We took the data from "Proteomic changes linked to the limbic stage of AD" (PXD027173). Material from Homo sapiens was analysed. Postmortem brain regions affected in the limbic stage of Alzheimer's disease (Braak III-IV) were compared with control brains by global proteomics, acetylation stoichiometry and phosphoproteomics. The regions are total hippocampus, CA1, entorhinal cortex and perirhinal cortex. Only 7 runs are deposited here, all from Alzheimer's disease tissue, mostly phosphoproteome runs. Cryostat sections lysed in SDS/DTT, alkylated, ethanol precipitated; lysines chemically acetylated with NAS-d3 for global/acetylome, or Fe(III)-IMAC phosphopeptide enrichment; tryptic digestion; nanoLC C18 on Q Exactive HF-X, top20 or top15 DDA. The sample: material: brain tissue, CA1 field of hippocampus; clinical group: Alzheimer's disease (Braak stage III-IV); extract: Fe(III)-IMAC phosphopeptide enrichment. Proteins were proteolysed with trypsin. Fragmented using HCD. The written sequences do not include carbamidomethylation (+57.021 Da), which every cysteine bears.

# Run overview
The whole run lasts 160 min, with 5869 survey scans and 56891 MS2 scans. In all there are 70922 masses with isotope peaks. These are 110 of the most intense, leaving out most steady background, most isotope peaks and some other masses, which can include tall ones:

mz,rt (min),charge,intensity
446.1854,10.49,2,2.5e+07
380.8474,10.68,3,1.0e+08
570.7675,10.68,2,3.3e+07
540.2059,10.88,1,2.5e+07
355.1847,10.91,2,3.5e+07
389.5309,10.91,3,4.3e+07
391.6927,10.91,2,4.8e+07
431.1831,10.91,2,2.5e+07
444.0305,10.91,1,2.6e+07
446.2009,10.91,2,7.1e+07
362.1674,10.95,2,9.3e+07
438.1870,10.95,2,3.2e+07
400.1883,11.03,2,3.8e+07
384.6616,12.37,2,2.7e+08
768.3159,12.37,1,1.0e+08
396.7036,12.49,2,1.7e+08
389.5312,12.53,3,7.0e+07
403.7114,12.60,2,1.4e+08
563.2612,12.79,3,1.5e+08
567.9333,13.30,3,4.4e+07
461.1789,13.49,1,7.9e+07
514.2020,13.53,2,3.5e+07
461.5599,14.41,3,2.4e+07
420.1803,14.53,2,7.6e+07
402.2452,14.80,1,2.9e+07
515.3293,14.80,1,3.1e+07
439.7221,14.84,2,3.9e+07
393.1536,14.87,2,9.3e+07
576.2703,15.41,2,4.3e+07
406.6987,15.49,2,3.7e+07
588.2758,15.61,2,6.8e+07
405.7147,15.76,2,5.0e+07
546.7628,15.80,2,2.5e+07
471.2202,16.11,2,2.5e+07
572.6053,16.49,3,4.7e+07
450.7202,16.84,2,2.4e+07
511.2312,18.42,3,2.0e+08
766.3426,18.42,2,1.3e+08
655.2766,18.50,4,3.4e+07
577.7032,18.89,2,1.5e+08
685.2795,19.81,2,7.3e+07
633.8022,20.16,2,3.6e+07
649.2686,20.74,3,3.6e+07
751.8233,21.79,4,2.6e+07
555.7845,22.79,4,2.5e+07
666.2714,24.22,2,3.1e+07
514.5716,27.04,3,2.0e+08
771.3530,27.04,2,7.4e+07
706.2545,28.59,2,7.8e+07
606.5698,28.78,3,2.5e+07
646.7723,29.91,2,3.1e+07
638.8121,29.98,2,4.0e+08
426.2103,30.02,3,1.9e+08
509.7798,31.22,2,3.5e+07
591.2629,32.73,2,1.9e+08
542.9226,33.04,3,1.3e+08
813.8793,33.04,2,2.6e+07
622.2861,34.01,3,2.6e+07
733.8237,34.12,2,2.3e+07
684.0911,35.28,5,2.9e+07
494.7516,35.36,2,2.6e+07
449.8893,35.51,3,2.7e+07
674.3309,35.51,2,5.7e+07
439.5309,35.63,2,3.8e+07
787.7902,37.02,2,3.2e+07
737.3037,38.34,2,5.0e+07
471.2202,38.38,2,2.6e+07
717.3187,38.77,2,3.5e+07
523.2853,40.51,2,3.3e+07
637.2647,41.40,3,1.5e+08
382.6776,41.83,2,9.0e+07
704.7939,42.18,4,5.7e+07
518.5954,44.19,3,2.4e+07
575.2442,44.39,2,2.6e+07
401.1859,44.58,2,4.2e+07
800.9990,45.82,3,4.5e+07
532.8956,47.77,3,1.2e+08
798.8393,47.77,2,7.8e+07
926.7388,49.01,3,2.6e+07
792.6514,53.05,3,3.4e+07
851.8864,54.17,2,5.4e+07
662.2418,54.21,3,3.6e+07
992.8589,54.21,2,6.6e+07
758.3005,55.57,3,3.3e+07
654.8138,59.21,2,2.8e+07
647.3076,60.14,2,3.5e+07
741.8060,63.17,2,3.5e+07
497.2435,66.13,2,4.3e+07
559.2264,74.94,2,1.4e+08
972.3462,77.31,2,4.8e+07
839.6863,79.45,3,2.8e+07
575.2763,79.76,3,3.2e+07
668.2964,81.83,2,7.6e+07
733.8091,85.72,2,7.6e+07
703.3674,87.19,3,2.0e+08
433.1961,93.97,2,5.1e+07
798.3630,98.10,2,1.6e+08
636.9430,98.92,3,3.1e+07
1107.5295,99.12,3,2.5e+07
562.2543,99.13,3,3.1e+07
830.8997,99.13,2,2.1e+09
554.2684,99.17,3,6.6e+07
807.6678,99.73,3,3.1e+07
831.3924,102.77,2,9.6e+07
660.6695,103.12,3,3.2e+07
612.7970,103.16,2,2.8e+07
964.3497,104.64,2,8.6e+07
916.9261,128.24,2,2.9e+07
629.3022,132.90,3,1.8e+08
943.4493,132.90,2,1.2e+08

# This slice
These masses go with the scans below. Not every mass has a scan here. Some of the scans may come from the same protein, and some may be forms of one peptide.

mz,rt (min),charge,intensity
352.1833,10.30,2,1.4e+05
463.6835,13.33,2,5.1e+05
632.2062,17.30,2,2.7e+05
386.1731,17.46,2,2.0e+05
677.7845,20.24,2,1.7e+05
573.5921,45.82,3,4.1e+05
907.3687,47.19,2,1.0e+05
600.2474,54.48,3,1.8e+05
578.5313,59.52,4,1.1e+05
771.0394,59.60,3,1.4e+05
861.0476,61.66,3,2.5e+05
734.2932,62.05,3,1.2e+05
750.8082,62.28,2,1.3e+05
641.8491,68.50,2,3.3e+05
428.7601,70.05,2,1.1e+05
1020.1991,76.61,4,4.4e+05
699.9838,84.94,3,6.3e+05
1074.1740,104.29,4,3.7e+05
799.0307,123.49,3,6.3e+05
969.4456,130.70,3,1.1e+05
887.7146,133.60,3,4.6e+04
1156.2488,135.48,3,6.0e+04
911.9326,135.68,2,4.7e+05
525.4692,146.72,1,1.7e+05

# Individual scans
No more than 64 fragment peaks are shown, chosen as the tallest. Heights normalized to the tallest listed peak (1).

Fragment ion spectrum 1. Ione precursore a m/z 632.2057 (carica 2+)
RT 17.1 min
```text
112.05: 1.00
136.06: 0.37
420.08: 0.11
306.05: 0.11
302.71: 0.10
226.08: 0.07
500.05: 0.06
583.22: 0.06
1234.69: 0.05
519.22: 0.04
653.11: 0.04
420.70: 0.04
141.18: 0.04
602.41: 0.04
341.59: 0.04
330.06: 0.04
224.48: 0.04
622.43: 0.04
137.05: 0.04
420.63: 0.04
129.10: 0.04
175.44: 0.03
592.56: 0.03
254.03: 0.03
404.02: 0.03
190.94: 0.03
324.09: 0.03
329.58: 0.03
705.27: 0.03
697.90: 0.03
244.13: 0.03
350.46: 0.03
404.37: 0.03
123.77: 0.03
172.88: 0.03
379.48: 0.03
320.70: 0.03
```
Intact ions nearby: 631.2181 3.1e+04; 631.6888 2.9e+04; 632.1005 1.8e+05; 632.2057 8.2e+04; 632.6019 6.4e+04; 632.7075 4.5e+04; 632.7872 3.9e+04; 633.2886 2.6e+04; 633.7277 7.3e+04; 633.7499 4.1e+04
Fragment matches: -
Top hit: not identified

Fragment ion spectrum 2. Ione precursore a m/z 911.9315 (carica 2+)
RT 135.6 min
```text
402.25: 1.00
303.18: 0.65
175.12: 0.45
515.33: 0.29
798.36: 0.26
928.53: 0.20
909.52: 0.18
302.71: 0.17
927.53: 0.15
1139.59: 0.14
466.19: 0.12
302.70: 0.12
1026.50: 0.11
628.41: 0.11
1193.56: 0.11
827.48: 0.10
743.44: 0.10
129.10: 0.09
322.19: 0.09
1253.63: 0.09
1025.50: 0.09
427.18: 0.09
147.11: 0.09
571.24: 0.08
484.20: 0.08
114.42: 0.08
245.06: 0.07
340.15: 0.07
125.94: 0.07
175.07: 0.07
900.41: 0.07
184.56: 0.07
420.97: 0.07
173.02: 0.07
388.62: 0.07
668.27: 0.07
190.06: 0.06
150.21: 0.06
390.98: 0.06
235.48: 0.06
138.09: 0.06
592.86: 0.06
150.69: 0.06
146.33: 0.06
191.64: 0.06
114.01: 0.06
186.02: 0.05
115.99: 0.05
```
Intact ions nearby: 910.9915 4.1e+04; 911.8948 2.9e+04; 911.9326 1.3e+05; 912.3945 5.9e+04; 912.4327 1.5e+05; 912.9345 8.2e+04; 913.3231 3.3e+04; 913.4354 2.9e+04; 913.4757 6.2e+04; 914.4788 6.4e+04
Fragment matches: y1 (175.12), y2 (303.18), y3 (402.25), y4 (515.33), y5 (628.41), y6 (743.44), y8 (1025.50), b3 (340.15), b4 (427.18), b5 (484.20), b6 (571.24), b8 (798.36), y8-H3PO4 (927.53), b5-H2O (466.19)
Top hit: (-17.03)-QIDSGSNLTT(+79.97)DLIVQR
Chance of being right: 0.55
Not ruled out: (-17.03)-QIDSGSNLT(+79.97)TDLIVQR [0.45]
The site of the modification is ambiguous.

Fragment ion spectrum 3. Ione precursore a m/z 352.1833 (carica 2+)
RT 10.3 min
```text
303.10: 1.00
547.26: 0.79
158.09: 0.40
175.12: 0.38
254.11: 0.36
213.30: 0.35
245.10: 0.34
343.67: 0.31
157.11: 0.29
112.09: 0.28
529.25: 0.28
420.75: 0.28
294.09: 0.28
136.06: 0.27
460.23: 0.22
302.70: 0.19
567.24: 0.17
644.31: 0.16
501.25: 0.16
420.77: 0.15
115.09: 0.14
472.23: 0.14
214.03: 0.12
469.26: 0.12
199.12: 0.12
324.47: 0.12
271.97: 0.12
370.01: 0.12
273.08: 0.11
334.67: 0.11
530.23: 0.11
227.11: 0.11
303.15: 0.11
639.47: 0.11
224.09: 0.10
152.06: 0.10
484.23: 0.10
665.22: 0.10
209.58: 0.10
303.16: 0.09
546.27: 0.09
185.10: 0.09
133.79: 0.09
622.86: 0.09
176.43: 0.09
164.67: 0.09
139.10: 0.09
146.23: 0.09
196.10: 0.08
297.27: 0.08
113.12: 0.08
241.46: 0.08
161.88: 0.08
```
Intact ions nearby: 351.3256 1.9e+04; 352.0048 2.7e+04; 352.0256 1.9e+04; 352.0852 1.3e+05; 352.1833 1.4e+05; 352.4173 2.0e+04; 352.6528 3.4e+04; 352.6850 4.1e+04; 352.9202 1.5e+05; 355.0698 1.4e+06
Fragment matches: y1 (175.12), y6 (460.23), y7 (547.26), b6 (472.23), b7 (529.25), y1-H2O (157.11), y1-NH3 (158.09), y7-NH3 (530.23), b2-NH3 (227.11), a7 (501.25), precursor-NH3++ (343.67), imm(R-NH3) (112.09)
Top hit: RSGGGGGR
Chance of being right: 0.98

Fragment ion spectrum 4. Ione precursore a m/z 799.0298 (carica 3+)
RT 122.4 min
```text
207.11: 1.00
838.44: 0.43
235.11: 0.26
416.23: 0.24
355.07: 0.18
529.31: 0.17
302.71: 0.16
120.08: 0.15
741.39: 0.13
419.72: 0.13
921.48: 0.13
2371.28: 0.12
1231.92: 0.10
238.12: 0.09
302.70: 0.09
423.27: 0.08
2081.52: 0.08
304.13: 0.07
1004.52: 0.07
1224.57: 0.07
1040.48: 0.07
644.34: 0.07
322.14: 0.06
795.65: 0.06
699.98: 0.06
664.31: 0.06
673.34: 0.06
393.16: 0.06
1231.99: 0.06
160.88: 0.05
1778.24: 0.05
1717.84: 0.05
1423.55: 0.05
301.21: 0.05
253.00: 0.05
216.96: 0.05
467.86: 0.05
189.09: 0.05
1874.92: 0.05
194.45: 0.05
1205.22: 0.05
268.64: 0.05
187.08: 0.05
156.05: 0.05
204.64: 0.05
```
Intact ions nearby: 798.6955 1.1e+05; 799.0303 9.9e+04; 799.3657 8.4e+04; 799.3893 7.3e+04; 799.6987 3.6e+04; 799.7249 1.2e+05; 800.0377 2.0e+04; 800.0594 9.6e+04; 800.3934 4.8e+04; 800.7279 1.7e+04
Fragment matches: y4 (416.23), y5 (529.31), y6 (644.34), y7 (741.39), y8 (838.44), y8++ (419.72), b2 (235.11), b3 (322.14), y9-H3PO4 (921.48), b3-H2O (304.13), a2 (207.11), internal ST (189.09), imm(F) (120.08)
Top hit: SFSTGSDLGHWVTT(+79.97)PPDIPGSR isolated at M+1
Chance of being right: 0.80
Not ruled out: other [0.20]

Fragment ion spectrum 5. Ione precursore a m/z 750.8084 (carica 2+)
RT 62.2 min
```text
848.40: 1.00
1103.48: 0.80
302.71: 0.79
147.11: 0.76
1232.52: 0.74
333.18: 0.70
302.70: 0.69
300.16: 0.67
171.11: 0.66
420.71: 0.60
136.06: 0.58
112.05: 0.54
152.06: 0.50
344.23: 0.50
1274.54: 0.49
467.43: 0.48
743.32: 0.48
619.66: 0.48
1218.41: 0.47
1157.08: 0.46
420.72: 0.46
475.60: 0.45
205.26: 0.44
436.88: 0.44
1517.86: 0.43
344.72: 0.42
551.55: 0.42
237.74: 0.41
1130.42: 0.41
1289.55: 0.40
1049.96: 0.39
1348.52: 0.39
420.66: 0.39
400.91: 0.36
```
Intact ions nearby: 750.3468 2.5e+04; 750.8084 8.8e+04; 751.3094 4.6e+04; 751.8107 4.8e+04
Fragment matches: y1 (147.11), y3 (333.18), y8 (848.40), y10 (1130.42), b2 (171.11), b3 (300.16), y11-H3PO4 (1103.48), y12-H3PO4 (1232.52), y13-H3PO4 (1289.55)
Top hit: LGEAS(+79.97)DSELADADK
Chance of being right: 0.95

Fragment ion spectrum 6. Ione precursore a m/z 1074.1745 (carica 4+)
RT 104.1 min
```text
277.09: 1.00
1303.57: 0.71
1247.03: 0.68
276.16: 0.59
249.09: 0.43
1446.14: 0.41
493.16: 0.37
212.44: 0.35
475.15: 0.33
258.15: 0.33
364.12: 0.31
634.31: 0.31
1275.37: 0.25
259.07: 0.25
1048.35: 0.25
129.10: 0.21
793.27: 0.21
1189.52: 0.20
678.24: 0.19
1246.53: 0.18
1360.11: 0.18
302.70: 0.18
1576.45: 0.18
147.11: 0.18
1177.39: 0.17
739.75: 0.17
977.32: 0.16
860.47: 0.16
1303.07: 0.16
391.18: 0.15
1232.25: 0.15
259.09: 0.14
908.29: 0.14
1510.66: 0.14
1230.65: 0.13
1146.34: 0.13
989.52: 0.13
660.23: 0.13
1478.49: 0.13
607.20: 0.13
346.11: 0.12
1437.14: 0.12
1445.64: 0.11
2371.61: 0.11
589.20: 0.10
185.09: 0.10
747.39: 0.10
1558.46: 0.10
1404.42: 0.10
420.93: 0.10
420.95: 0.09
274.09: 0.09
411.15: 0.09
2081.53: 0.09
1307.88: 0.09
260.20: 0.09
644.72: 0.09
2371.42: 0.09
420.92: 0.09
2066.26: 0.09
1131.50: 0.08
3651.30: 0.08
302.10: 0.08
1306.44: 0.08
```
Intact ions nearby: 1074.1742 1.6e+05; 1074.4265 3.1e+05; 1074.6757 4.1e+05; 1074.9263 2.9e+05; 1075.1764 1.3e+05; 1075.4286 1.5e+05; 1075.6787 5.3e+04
Fragment matches: y1 (147.11), y2 (276.16), y3 (391.18), y5 (634.31), y6 (747.39), y7 (860.47), y8 (989.52), y10 (1230.65), y19++ (1131.50), y21++ (1246.53), y22++ (1303.07), y25++ (1445.64), b2 (277.09), b3 (364.12), b4 (493.16), b6 (607.20), b7 (678.24), b8 (793.27), b9 (908.29), b11 (1146.34), b12 (1275.37), b13 (1404.42), b15 (1576.45), y1-H2O (129.10), y2-H2O (258.15), y25-NH3++ (1437.14), b2-H2O (259.07), b3-H2O (346.11), b4-H2O (475.15), b6-H2O (589.20), b7-H2O (660.23), b10-H3PO4 (977.32), b11-H3PO4 (1048.35), b12-H3PO4 (1177.39), b13-H3PO4 (1306.44), b15-H3PO4 (1478.49), b15-H2O (1558.46), a2 (249.09), internal EE (259.09), internal ADD (302.10)
Top hit: M(+15.99)ESEGGADDS(+79.97)AEEGDLLDDDDNEDRGDDQLELIKDDEK
Chance of being right: 0.99

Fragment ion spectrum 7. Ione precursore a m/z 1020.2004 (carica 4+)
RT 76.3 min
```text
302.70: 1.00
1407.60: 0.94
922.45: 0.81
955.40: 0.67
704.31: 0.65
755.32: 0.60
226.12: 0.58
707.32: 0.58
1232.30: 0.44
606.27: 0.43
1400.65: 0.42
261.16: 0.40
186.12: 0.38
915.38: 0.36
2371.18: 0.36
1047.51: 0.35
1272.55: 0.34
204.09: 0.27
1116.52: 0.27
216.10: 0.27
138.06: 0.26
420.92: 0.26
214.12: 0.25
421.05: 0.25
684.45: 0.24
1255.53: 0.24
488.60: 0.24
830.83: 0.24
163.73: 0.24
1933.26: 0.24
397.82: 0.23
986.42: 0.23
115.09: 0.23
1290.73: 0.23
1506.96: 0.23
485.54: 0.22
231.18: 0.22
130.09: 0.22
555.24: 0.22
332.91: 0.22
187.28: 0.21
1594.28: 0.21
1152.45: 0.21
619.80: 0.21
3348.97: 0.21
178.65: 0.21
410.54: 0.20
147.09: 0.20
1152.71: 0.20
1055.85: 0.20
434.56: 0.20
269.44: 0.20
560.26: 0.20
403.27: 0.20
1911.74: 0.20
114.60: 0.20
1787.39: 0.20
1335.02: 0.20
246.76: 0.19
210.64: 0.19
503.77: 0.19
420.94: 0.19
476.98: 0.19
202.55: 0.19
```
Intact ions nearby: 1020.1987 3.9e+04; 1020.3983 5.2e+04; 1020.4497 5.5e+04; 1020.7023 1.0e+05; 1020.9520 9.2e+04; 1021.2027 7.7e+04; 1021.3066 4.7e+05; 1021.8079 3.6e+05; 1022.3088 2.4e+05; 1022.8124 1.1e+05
Fragment matches: y2 (261.16), y5 (606.27), y6 (707.32), y12 (1407.60), y12++ (704.31), b2 (214.12), b8 (915.38), b9 (986.42), b12 (1272.55), y1-NH3 (130.09), b12-NH3 (1255.53), a2 (186.12)
Top hit: NVQQDNSEAGTQPQVQTDAQQTSQSPPS(+79.97)PELTSEENK
Chance of being right: 0.60
Not ruled out: other [0.40]

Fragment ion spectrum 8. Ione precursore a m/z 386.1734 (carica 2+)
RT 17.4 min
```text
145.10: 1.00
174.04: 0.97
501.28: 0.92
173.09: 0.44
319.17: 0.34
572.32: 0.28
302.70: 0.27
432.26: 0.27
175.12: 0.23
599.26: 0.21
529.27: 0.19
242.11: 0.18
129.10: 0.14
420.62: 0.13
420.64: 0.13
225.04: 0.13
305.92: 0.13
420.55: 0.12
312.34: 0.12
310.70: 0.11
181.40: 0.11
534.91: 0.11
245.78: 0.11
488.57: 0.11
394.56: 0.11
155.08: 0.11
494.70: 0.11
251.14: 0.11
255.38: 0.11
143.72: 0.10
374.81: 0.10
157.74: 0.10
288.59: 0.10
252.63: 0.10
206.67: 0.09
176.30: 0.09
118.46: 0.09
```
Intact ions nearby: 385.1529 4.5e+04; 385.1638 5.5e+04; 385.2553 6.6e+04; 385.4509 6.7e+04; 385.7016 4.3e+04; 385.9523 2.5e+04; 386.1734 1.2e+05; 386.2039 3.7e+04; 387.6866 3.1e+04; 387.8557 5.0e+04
Fragment matches: y1 (175.12), y3 (319.17), y4 (432.26), y5 (599.26), b2 (173.09), y5-H3PO4 (501.28), y5-H3PO4++ (251.14), y6-H3PO4 (572.32), b2-H2O (155.08), b3-H3PO4 (242.11), a2 (145.10)
Top hit: TAS(+79.97)LSGR
Chance of being right: 0.99

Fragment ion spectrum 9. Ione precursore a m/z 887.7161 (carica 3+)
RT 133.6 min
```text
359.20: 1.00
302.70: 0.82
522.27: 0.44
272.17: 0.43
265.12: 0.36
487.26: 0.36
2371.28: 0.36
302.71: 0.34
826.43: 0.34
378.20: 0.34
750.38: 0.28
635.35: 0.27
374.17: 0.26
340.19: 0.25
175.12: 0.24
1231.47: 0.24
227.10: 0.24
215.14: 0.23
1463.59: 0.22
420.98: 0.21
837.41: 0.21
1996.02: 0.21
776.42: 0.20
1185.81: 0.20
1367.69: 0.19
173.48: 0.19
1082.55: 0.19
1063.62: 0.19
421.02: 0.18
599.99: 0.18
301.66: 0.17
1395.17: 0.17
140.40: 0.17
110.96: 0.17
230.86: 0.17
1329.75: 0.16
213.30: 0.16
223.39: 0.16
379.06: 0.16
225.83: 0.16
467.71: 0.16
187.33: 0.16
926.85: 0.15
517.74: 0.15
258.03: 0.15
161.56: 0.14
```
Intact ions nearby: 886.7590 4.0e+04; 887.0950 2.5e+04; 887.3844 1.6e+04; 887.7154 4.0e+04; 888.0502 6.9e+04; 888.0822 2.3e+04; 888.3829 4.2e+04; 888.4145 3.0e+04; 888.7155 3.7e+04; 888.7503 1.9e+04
Fragment matches: y1 (175.12), y2 (272.17), y3 (359.20), y4 (522.27), y5 (635.35), y6 (750.38), y7 (837.41), b3 (374.17), b4 (487.26), b7 (826.43), b9 (1082.55), internal PEL (340.19)
Top hit: FPELPEIQQTS(+79.97)EDDDSDLYSPR
Chance of being right: 0.80
Not ruled out: FPELPEIQQT(+79.97)SEDDDSDLYSPR [0.15]
The site of the modification is ambiguous.

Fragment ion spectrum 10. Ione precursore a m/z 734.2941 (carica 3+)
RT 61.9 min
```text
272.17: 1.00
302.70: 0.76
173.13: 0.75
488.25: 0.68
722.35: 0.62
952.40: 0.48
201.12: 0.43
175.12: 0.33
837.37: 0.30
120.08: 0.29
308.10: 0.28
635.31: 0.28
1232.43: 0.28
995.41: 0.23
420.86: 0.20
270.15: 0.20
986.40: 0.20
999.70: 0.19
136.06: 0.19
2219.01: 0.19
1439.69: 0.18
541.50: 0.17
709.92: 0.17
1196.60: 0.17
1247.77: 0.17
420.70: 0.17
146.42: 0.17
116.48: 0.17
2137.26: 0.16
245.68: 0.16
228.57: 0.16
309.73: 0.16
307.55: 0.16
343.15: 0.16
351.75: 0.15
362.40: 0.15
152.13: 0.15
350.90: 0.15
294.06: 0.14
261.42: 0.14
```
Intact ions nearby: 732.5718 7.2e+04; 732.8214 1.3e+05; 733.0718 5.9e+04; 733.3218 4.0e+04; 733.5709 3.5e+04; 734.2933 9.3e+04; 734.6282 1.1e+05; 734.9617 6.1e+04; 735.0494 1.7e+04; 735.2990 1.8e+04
Fragment matches: y1 (175.12), y2 (272.17), y4 (488.25), y5 (635.31), y6 (722.35), y7 (837.37), y8 (952.40), b2 (201.12), y18-H3PO4++ (995.41), b3-H2O (270.15), a2 (173.13), imm(F) (120.08)
Top hit: LSSSDRYS(+79.97)DASDDSFSEPR
Chance of being right: 0.45
Not ruled out: LSSS(+79.97)DRYSDASDDSFSEPR [0.20]; LSS(+79.97)SDRYSDASDDSFSEPR [0.20]; LSSSDRYSDAS(+79.97)DDSFSEPR [0.10]
The site of the modification is ambiguous.

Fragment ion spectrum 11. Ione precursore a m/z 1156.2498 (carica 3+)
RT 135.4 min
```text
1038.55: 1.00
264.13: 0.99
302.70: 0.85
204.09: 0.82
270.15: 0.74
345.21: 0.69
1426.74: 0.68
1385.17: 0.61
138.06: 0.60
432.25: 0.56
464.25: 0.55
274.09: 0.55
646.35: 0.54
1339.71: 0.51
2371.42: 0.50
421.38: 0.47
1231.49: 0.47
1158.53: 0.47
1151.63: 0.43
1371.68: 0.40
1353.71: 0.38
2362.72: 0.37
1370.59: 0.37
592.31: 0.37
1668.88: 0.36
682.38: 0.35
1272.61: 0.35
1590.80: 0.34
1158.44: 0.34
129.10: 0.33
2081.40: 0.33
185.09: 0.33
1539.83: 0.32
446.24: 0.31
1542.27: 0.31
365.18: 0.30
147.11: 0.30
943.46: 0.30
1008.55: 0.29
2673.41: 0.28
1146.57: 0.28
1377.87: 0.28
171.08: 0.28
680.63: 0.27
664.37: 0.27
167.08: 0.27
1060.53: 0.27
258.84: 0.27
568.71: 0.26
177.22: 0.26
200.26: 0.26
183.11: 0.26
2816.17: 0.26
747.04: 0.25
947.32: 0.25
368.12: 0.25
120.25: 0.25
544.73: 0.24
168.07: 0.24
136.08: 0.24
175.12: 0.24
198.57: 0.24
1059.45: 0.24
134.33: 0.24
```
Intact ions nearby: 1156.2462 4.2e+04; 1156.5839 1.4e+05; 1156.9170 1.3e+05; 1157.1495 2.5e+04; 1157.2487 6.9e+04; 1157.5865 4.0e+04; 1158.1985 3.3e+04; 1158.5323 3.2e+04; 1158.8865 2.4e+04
Fragment matches: y1 (147.11), y3 (345.21), y4 (432.25), y10 (1038.55), y11 (1151.63), y13 (1339.71), y14 (1426.74), y15 (1539.83), y30+++ (1060.53), b7 (682.38), y1-H2O (129.10), b2-H2O (183.11), b3-H2O (270.15), b5-H2O (464.25), b7-H2O (664.37), imm(Y) (136.08)
Top hit: VTSPPTVQSTISSS(+79.97)PIHQLSSTIGTYATLSPTK
Chance of being right: 0.35
Not ruled out: VTSPPTVQSTISS(+79.97)SPIHQLSSTIGTYATLSPTK [0.10]; VTSPPTVQSTIS(+79.97)SSPIHQLSSTIGTYATLSPTK [0.10]; VTS(+79.97)PPTVQSTISSSPIHQLSSTIGTYATLSPTK [0.10]; other [0.35]
The site of the modification is ambiguous.

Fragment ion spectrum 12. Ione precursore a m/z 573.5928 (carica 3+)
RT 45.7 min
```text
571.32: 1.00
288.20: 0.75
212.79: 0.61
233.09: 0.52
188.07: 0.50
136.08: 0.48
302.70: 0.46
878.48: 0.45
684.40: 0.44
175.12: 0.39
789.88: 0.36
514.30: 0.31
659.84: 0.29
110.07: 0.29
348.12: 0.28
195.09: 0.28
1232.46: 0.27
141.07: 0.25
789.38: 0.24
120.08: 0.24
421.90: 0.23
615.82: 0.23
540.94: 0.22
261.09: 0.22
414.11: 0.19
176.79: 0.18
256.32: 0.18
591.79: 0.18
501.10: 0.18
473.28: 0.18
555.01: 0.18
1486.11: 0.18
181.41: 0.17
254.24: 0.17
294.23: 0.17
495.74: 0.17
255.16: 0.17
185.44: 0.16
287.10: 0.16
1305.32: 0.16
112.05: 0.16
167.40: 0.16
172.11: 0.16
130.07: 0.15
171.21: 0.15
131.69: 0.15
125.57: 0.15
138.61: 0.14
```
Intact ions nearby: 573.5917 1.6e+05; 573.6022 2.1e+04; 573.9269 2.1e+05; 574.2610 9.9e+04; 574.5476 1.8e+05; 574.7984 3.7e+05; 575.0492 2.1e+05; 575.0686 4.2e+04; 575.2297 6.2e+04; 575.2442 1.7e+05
Fragment matches: y1 (175.12), y2 (288.20), y4 (514.30), y5 (571.32), y6 (684.40), y8 (878.48), y11++ (615.82), b2-H3PO4 (141.07), precursor-H3PO4+++ (540.94), imm(H) (110.07), imm(Y) (136.08)
Top hit: AS(+79.97)YSSQHGHLGPELR
Chance of being right: 0.75
Not ruled out: ASYS(+79.97)SQHGHLGPELR [0.20]
The site of the modification is ambiguous.

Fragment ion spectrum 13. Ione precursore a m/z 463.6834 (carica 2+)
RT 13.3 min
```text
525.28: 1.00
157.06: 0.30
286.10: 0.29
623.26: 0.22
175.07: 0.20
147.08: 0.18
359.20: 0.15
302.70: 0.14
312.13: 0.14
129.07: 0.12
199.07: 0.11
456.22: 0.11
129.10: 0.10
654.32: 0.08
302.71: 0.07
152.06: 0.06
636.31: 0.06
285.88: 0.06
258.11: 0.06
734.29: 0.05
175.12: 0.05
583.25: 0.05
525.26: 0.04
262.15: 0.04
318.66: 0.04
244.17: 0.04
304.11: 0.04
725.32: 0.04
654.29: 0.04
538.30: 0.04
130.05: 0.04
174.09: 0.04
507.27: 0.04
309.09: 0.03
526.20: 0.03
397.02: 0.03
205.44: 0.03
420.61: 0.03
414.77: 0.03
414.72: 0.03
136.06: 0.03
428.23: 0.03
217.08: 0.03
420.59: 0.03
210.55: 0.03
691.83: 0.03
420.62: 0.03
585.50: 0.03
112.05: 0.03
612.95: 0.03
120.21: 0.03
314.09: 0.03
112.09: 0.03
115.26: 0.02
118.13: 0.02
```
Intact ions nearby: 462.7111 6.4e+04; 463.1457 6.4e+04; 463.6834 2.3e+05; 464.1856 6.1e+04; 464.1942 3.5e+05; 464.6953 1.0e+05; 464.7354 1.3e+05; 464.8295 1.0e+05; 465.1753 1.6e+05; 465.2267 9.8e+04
Fragment matches: y1 (175.12), y2 (262.15), y3 (359.20), y4 (526.20), y5 (623.26), y5++ (312.13), b2 (175.07), b3 (304.11), y4-H3PO4 (428.23), y5-H3PO4 (525.28), y6-H3PO4 (654.32), y6-H2O (734.29), b2-H2O (157.06), b3-H2O (286.10), a2 (147.08), internal SE-H2O (199.07), internal SE (217.08), imm(R-NH3) (112.09)
Top hit: SSEPS(+79.97)PSR
Chance of being right: 0.99

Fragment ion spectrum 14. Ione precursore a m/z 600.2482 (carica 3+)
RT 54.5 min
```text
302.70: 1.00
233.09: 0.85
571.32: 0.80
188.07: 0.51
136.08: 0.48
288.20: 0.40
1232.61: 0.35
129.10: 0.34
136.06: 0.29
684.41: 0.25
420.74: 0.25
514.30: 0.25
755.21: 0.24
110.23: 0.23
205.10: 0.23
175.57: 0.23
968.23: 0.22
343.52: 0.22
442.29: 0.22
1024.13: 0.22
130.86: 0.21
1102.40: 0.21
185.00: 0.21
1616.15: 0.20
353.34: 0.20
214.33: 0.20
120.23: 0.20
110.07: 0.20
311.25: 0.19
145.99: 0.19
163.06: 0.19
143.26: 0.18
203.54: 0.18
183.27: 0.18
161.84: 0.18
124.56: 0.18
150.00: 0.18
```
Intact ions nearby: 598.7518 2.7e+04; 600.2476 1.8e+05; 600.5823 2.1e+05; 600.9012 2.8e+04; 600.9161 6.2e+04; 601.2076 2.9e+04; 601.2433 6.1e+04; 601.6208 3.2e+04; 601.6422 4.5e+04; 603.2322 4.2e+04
Fragment matches: y2 (288.20), y4 (514.30), y5 (571.32), y6 (684.41), imm(H) (110.07), imm(Y) (136.08)
Top hit: AS(+79.97)YSS(+79.97)QHGHLGPELR
Chance of being right: 0.25
Not ruled out: AS(+79.97)YS(+79.97)SQHGHLGPELR [0.25]; ASYS(+79.97)S(+79.97)QHGHLGPELR [0.20]; AS(+79.97)Y(+79.97)SSQHGHLGPELR [0.10]; other [0.20]
The site of the modification is ambiguous.

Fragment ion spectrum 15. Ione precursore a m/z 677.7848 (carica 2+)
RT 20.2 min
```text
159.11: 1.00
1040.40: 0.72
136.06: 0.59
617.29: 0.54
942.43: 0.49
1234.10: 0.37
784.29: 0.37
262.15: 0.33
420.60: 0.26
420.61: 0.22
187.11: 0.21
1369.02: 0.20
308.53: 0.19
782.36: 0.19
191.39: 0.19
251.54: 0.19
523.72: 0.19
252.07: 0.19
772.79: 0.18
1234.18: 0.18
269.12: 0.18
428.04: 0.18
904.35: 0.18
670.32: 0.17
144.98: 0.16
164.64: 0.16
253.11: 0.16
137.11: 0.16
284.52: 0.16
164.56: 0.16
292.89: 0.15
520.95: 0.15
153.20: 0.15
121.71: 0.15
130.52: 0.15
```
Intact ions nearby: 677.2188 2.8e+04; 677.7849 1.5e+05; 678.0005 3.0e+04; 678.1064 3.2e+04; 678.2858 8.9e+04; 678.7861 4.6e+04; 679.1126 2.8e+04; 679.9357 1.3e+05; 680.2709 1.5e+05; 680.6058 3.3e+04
Fragment matches: y2 (262.15), y5 (617.29), y6 (784.29), y9 (1040.40), b2 (187.11), y9-H3PO4 (942.43), a2 (159.11)
Top hit: SVQGAQS(+79.97)PEESR
Chance of being right: 0.90

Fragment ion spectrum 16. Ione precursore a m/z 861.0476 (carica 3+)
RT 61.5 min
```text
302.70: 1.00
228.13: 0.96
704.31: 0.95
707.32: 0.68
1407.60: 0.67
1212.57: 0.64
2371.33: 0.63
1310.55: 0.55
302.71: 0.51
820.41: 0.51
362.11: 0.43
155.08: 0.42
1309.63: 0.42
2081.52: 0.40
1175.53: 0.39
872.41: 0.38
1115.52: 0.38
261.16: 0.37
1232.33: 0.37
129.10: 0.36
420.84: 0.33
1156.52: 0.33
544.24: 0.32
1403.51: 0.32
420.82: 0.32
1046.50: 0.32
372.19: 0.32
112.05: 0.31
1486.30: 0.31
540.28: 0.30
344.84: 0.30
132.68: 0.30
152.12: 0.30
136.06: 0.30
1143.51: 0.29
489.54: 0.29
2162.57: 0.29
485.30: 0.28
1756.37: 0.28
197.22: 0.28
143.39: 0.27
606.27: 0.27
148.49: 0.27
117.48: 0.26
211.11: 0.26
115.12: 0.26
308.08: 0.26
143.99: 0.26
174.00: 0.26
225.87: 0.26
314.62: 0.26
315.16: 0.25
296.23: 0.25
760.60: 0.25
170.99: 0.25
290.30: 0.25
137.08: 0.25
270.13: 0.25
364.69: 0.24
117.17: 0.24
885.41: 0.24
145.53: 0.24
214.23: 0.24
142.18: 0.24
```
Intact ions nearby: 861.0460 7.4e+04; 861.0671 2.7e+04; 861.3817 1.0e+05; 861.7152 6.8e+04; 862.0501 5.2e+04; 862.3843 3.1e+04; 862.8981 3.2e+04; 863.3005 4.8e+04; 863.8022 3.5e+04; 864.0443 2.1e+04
Fragment matches: y2 (261.16), y5 (606.27), y6 (707.32), y7 (820.41), y9 (1046.50), y11 (1310.55), y12 (1407.60), y12++ (704.31), b2 (228.13), b8 (872.41), y1-H2O (129.10), y3-H2O (372.19), y10-H3PO4 (1115.52), y11-H3PO4 (1212.57), y12-H3PO4 (1309.63), b2-NH3 (211.11), b11-H2O (1156.52), internal PPS(+79.97) (362.11)
Top hit: VQTDAQQTSQSPPS(+79.97)PELTSEENK
Chance of being right: 0.90

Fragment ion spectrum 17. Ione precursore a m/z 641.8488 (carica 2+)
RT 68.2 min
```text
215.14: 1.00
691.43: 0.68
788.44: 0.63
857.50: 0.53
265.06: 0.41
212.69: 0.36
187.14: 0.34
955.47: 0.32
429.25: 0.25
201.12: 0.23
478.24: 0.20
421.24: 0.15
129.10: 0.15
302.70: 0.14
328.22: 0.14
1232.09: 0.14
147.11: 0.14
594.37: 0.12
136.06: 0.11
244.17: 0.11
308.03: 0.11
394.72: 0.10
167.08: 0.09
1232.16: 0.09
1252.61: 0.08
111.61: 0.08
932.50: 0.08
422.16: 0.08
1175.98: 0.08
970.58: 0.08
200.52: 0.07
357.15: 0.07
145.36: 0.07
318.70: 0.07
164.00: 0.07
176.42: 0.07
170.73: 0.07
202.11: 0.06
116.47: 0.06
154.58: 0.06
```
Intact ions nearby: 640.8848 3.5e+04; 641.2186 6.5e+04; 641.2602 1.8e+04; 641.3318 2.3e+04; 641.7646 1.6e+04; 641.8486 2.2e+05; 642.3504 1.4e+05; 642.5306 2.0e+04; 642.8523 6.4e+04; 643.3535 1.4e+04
Fragment matches: y1 (147.11), y2 (244.17), y5 (594.37), y6 (691.43), y8 (955.47), y8++ (478.24), b2 (215.14), b3 (328.22), y1-H2O (129.10), y8-H3PO4 (857.50), y8-H3PO4++ (429.25), y9-H3PO4 (970.58), a2 (187.14), internal PS(+79.97) (265.06)
Top hit: TLIPS(+79.97)PPPRPK
Chance of being right: 0.99

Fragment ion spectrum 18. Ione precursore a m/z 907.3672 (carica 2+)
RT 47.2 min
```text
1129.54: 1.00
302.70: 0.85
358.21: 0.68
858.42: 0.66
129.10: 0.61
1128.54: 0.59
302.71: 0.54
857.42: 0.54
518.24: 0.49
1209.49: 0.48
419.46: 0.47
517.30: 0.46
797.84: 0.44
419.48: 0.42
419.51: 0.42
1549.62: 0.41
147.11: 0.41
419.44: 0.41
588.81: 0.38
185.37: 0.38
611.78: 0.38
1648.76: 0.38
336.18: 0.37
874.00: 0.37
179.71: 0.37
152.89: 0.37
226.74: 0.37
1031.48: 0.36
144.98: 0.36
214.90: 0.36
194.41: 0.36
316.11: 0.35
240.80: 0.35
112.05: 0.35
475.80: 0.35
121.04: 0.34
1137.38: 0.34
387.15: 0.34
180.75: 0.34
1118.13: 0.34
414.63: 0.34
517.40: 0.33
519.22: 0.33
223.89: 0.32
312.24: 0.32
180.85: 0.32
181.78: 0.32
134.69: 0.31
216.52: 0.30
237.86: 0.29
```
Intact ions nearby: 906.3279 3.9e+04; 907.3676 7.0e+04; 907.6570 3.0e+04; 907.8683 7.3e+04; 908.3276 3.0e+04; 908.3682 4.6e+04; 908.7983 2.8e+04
Fragment matches: y1 (147.11), y3 (358.21), y4 (518.24), y7 (857.42), y9 (1031.48), y10 (1128.54), y1-H2O (129.10), b4-H3PO4 (387.15)
Top hit: S(+79.97)ETSSNPSSPEICPNK
Chance of being right: 0.45
Not ruled out: SETS(+79.97)SNPSSPEICPNK [0.25]; SET(+79.97)SSNPSSPEICPNK [0.15]; SETSS(+79.97)NPSSPEICPNK [0.05]
The site of the modification is ambiguous.

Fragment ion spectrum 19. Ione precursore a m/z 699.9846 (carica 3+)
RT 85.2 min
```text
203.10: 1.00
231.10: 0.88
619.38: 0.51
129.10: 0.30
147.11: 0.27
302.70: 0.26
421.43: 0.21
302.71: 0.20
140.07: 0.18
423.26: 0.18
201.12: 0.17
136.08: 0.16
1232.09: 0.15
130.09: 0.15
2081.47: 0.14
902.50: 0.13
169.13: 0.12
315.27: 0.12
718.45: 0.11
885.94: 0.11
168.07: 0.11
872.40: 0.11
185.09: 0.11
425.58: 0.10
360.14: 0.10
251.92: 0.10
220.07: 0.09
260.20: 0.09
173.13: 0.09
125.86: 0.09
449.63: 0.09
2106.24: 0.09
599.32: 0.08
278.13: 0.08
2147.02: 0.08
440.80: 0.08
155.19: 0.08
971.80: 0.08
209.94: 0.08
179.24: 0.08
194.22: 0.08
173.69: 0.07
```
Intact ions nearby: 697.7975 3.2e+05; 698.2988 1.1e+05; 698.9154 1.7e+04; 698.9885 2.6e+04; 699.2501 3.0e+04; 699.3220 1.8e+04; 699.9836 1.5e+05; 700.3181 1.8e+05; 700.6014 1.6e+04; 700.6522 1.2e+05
Fragment matches: y1 (147.11), y2 (260.20), y3 (423.26), y5 (619.38), y6 (718.45), b2 (231.10), b3 (360.14), y1-H2O (129.10), y1-NH3 (130.09), y8-H3PO4 (902.50), b8-H3PO4 (872.40), a2 (203.10), imm(Y) (136.08)
Top hit: TEEDSKS(+79.97)IKS(+79.97)DVPVYLK
Chance of being right: 0.55
Not ruled out: TEEDS(+79.97)KSIKS(+79.97)DVPVYLK [0.40]
The site of the modification is ambiguous.

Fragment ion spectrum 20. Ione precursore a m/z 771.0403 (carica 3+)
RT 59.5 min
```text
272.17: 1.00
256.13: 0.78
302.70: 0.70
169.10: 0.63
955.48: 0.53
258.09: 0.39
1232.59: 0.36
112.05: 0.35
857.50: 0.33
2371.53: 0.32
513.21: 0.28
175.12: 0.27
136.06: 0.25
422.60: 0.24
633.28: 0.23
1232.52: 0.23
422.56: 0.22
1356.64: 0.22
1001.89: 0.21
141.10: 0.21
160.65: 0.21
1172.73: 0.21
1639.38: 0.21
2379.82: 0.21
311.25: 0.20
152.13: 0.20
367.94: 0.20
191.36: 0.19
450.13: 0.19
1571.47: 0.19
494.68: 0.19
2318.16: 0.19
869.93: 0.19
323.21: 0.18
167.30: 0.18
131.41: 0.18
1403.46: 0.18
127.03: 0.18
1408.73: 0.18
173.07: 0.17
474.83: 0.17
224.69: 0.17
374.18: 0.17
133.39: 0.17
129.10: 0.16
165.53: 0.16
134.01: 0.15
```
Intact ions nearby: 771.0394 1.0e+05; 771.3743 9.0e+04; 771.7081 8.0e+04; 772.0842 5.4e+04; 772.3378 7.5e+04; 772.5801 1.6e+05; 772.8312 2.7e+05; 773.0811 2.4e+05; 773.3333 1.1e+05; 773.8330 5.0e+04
Fragment matches: y1 (175.12), y2 (272.17), y5 (633.28), y8 (955.48), b2 (169.10), b3 (256.13), b5 (513.21), b14 (1356.64), y8-H3PO4 (857.50), a2 (141.10), internal PPK (323.21)
Top hit: PASPCPSPGPGHTLPPKPPS(+79.97)PR
Chance of being right: 0.90

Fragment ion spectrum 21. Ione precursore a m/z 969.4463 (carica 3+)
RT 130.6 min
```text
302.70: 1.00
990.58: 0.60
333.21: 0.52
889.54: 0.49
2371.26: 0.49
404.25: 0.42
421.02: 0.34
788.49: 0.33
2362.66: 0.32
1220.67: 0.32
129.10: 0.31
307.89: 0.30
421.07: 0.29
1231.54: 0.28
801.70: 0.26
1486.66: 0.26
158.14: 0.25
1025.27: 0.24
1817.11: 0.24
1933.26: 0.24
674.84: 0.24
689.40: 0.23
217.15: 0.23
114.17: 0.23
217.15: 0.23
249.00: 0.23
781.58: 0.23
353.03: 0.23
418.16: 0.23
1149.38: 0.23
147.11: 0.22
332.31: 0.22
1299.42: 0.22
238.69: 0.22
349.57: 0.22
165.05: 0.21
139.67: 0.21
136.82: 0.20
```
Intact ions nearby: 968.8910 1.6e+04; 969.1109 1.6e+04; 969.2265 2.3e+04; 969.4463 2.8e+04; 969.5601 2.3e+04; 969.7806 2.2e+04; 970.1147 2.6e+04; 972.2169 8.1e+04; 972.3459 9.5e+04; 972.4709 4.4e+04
Fragment matches: y1 (147.11), y3 (333.21), y4 (404.25), y8 (788.49), y9 (889.54), y10 (990.58), y12 (1220.67), y1-H2O (129.10), internal NTSN(+0.98) (418.16)
Top hit: T(+79.97)SSLSPGLNTSN(+0.98)GDGSETETTSAILASVK isolated at M+1
Chance of being right: 0.45
Not ruled out: TSSLS(+79.97)PGLNTSNGDGSETETTSAILASVK isolated at M+2 [0.20]; T(+79.97)SSLSPGLN(+0.98)TSNGDGSETETTSAILASVK isolated at M+1 [0.10]; other [0.25]

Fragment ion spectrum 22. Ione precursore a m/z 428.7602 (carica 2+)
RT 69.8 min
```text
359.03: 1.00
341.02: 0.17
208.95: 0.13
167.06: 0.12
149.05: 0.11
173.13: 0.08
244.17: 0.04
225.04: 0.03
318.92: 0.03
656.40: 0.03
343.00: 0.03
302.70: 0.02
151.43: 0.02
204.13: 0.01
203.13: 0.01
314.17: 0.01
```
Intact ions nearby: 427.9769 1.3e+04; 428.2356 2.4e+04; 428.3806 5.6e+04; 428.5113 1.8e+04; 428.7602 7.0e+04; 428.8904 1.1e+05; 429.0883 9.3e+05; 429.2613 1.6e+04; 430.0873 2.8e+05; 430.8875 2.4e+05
Fragment matches: y2 (244.17), y6 (656.40), a2 (173.13)
Top hit: ISELGLPK
Chance of being right: 0.55
Not ruled out: other [0.45]

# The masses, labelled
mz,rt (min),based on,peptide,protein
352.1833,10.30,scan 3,RSGGGGGR,"KRT1 (or a close relative), a contaminant"
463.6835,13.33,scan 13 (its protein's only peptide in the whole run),SSEPS(+79.97)PSR,CACNG8 (rests on one peptide)
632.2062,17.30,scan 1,unassigned,-
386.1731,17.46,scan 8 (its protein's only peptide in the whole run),TAS(+79.97)LSGR,ECHDC1 (rests on one peptide)
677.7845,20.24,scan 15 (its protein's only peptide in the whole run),SVQGAQS(+79.97)PEESR,PIP5KL1 (rests on one peptide)
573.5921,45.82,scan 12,AS(+79.97)YSSQHGHLGPELR (site uncertain),CTNND2
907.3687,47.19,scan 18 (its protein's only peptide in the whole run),S(+79.97)ETSSNPSSPEICPNK (site uncertain),RAP1GAP2 (rests on one peptide)
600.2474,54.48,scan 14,AS(+79.97)YSS(+79.97)QHGHLGPELR (only a guess),"CTNND2, if the peptide is right"
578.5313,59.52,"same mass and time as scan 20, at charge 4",PASPCPSPGPGHTLPPKPPS(+79.97)PR,MAP7D1
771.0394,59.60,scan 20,PASPCPSPGPGHTLPPKPPS(+79.97)PR,MAP7D1
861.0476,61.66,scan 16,VQTDAQQTSQSPPS(+79.97)PELTSEENK,HSPH1
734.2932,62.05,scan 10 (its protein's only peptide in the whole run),LSSSDRYS(+79.97)DASDDSFSEPR (site uncertain),CTPS2 (rests on one peptide)
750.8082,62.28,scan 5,LGEAS(+79.97)DSELADADK,CEP170
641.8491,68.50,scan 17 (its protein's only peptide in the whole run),TLIPS(+79.97)PPPRPK,GGA3 (rests on one peptide)
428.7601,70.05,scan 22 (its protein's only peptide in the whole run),ISELGLPK (uncertain),"MMP13, if the peptide is right (rests on one peptide)"
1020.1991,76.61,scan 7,NVQQDNSEAGTQPQVQTDAQQTSQSPPS(+79.97)PELTSEENK (uncertain),"HSPH1, if the peptide is right"
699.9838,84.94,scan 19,TEEDSKS(+79.97)IKS(+79.97)DVPVYLK (site uncertain),CEP170
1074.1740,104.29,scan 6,M(+15.99)ESEGGADDS(+79.97)AEEGDLLDDDDNEDRGDDQLELIKDDEK,HNRNPC
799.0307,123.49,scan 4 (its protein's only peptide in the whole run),SFSTGSDLGHWVTT(+79.97)PPDIPGSR isolated at M+1 (uncertain),"SLC25A46, if the peptide is right (rests on one peptide)"
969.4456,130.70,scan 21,T(+79.97)SSLSPGLNTSN(+0.98)GDGSETETTSAILASVK isolated at M+1 (only a guess),"CTNND2, if the peptide is right"
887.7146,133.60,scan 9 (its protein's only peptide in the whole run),FPELPEIQQTS(+79.97)EDDDSDLYSPR (site uncertain),SORBS1 (rests on one peptide)
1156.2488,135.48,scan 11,VTSPPTVQSTISSS(+79.97)PIHQLSSTIGTYATLSPTK (only a guess),"CTNND2, if the peptide is right"
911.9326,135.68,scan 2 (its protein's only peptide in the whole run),(-17.03)-QIDSGSNLTT(+79.97)DLIVQR (site uncertain),PCYT2 (rests on one peptide)
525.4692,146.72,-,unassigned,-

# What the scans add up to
- Scans 5 and 19: 2 peptides of Centrosomal protein of 170 kDa (CEP170, Q5SW79). These scans cover residues 350-366 and 1108-1121 of its 1584 residues.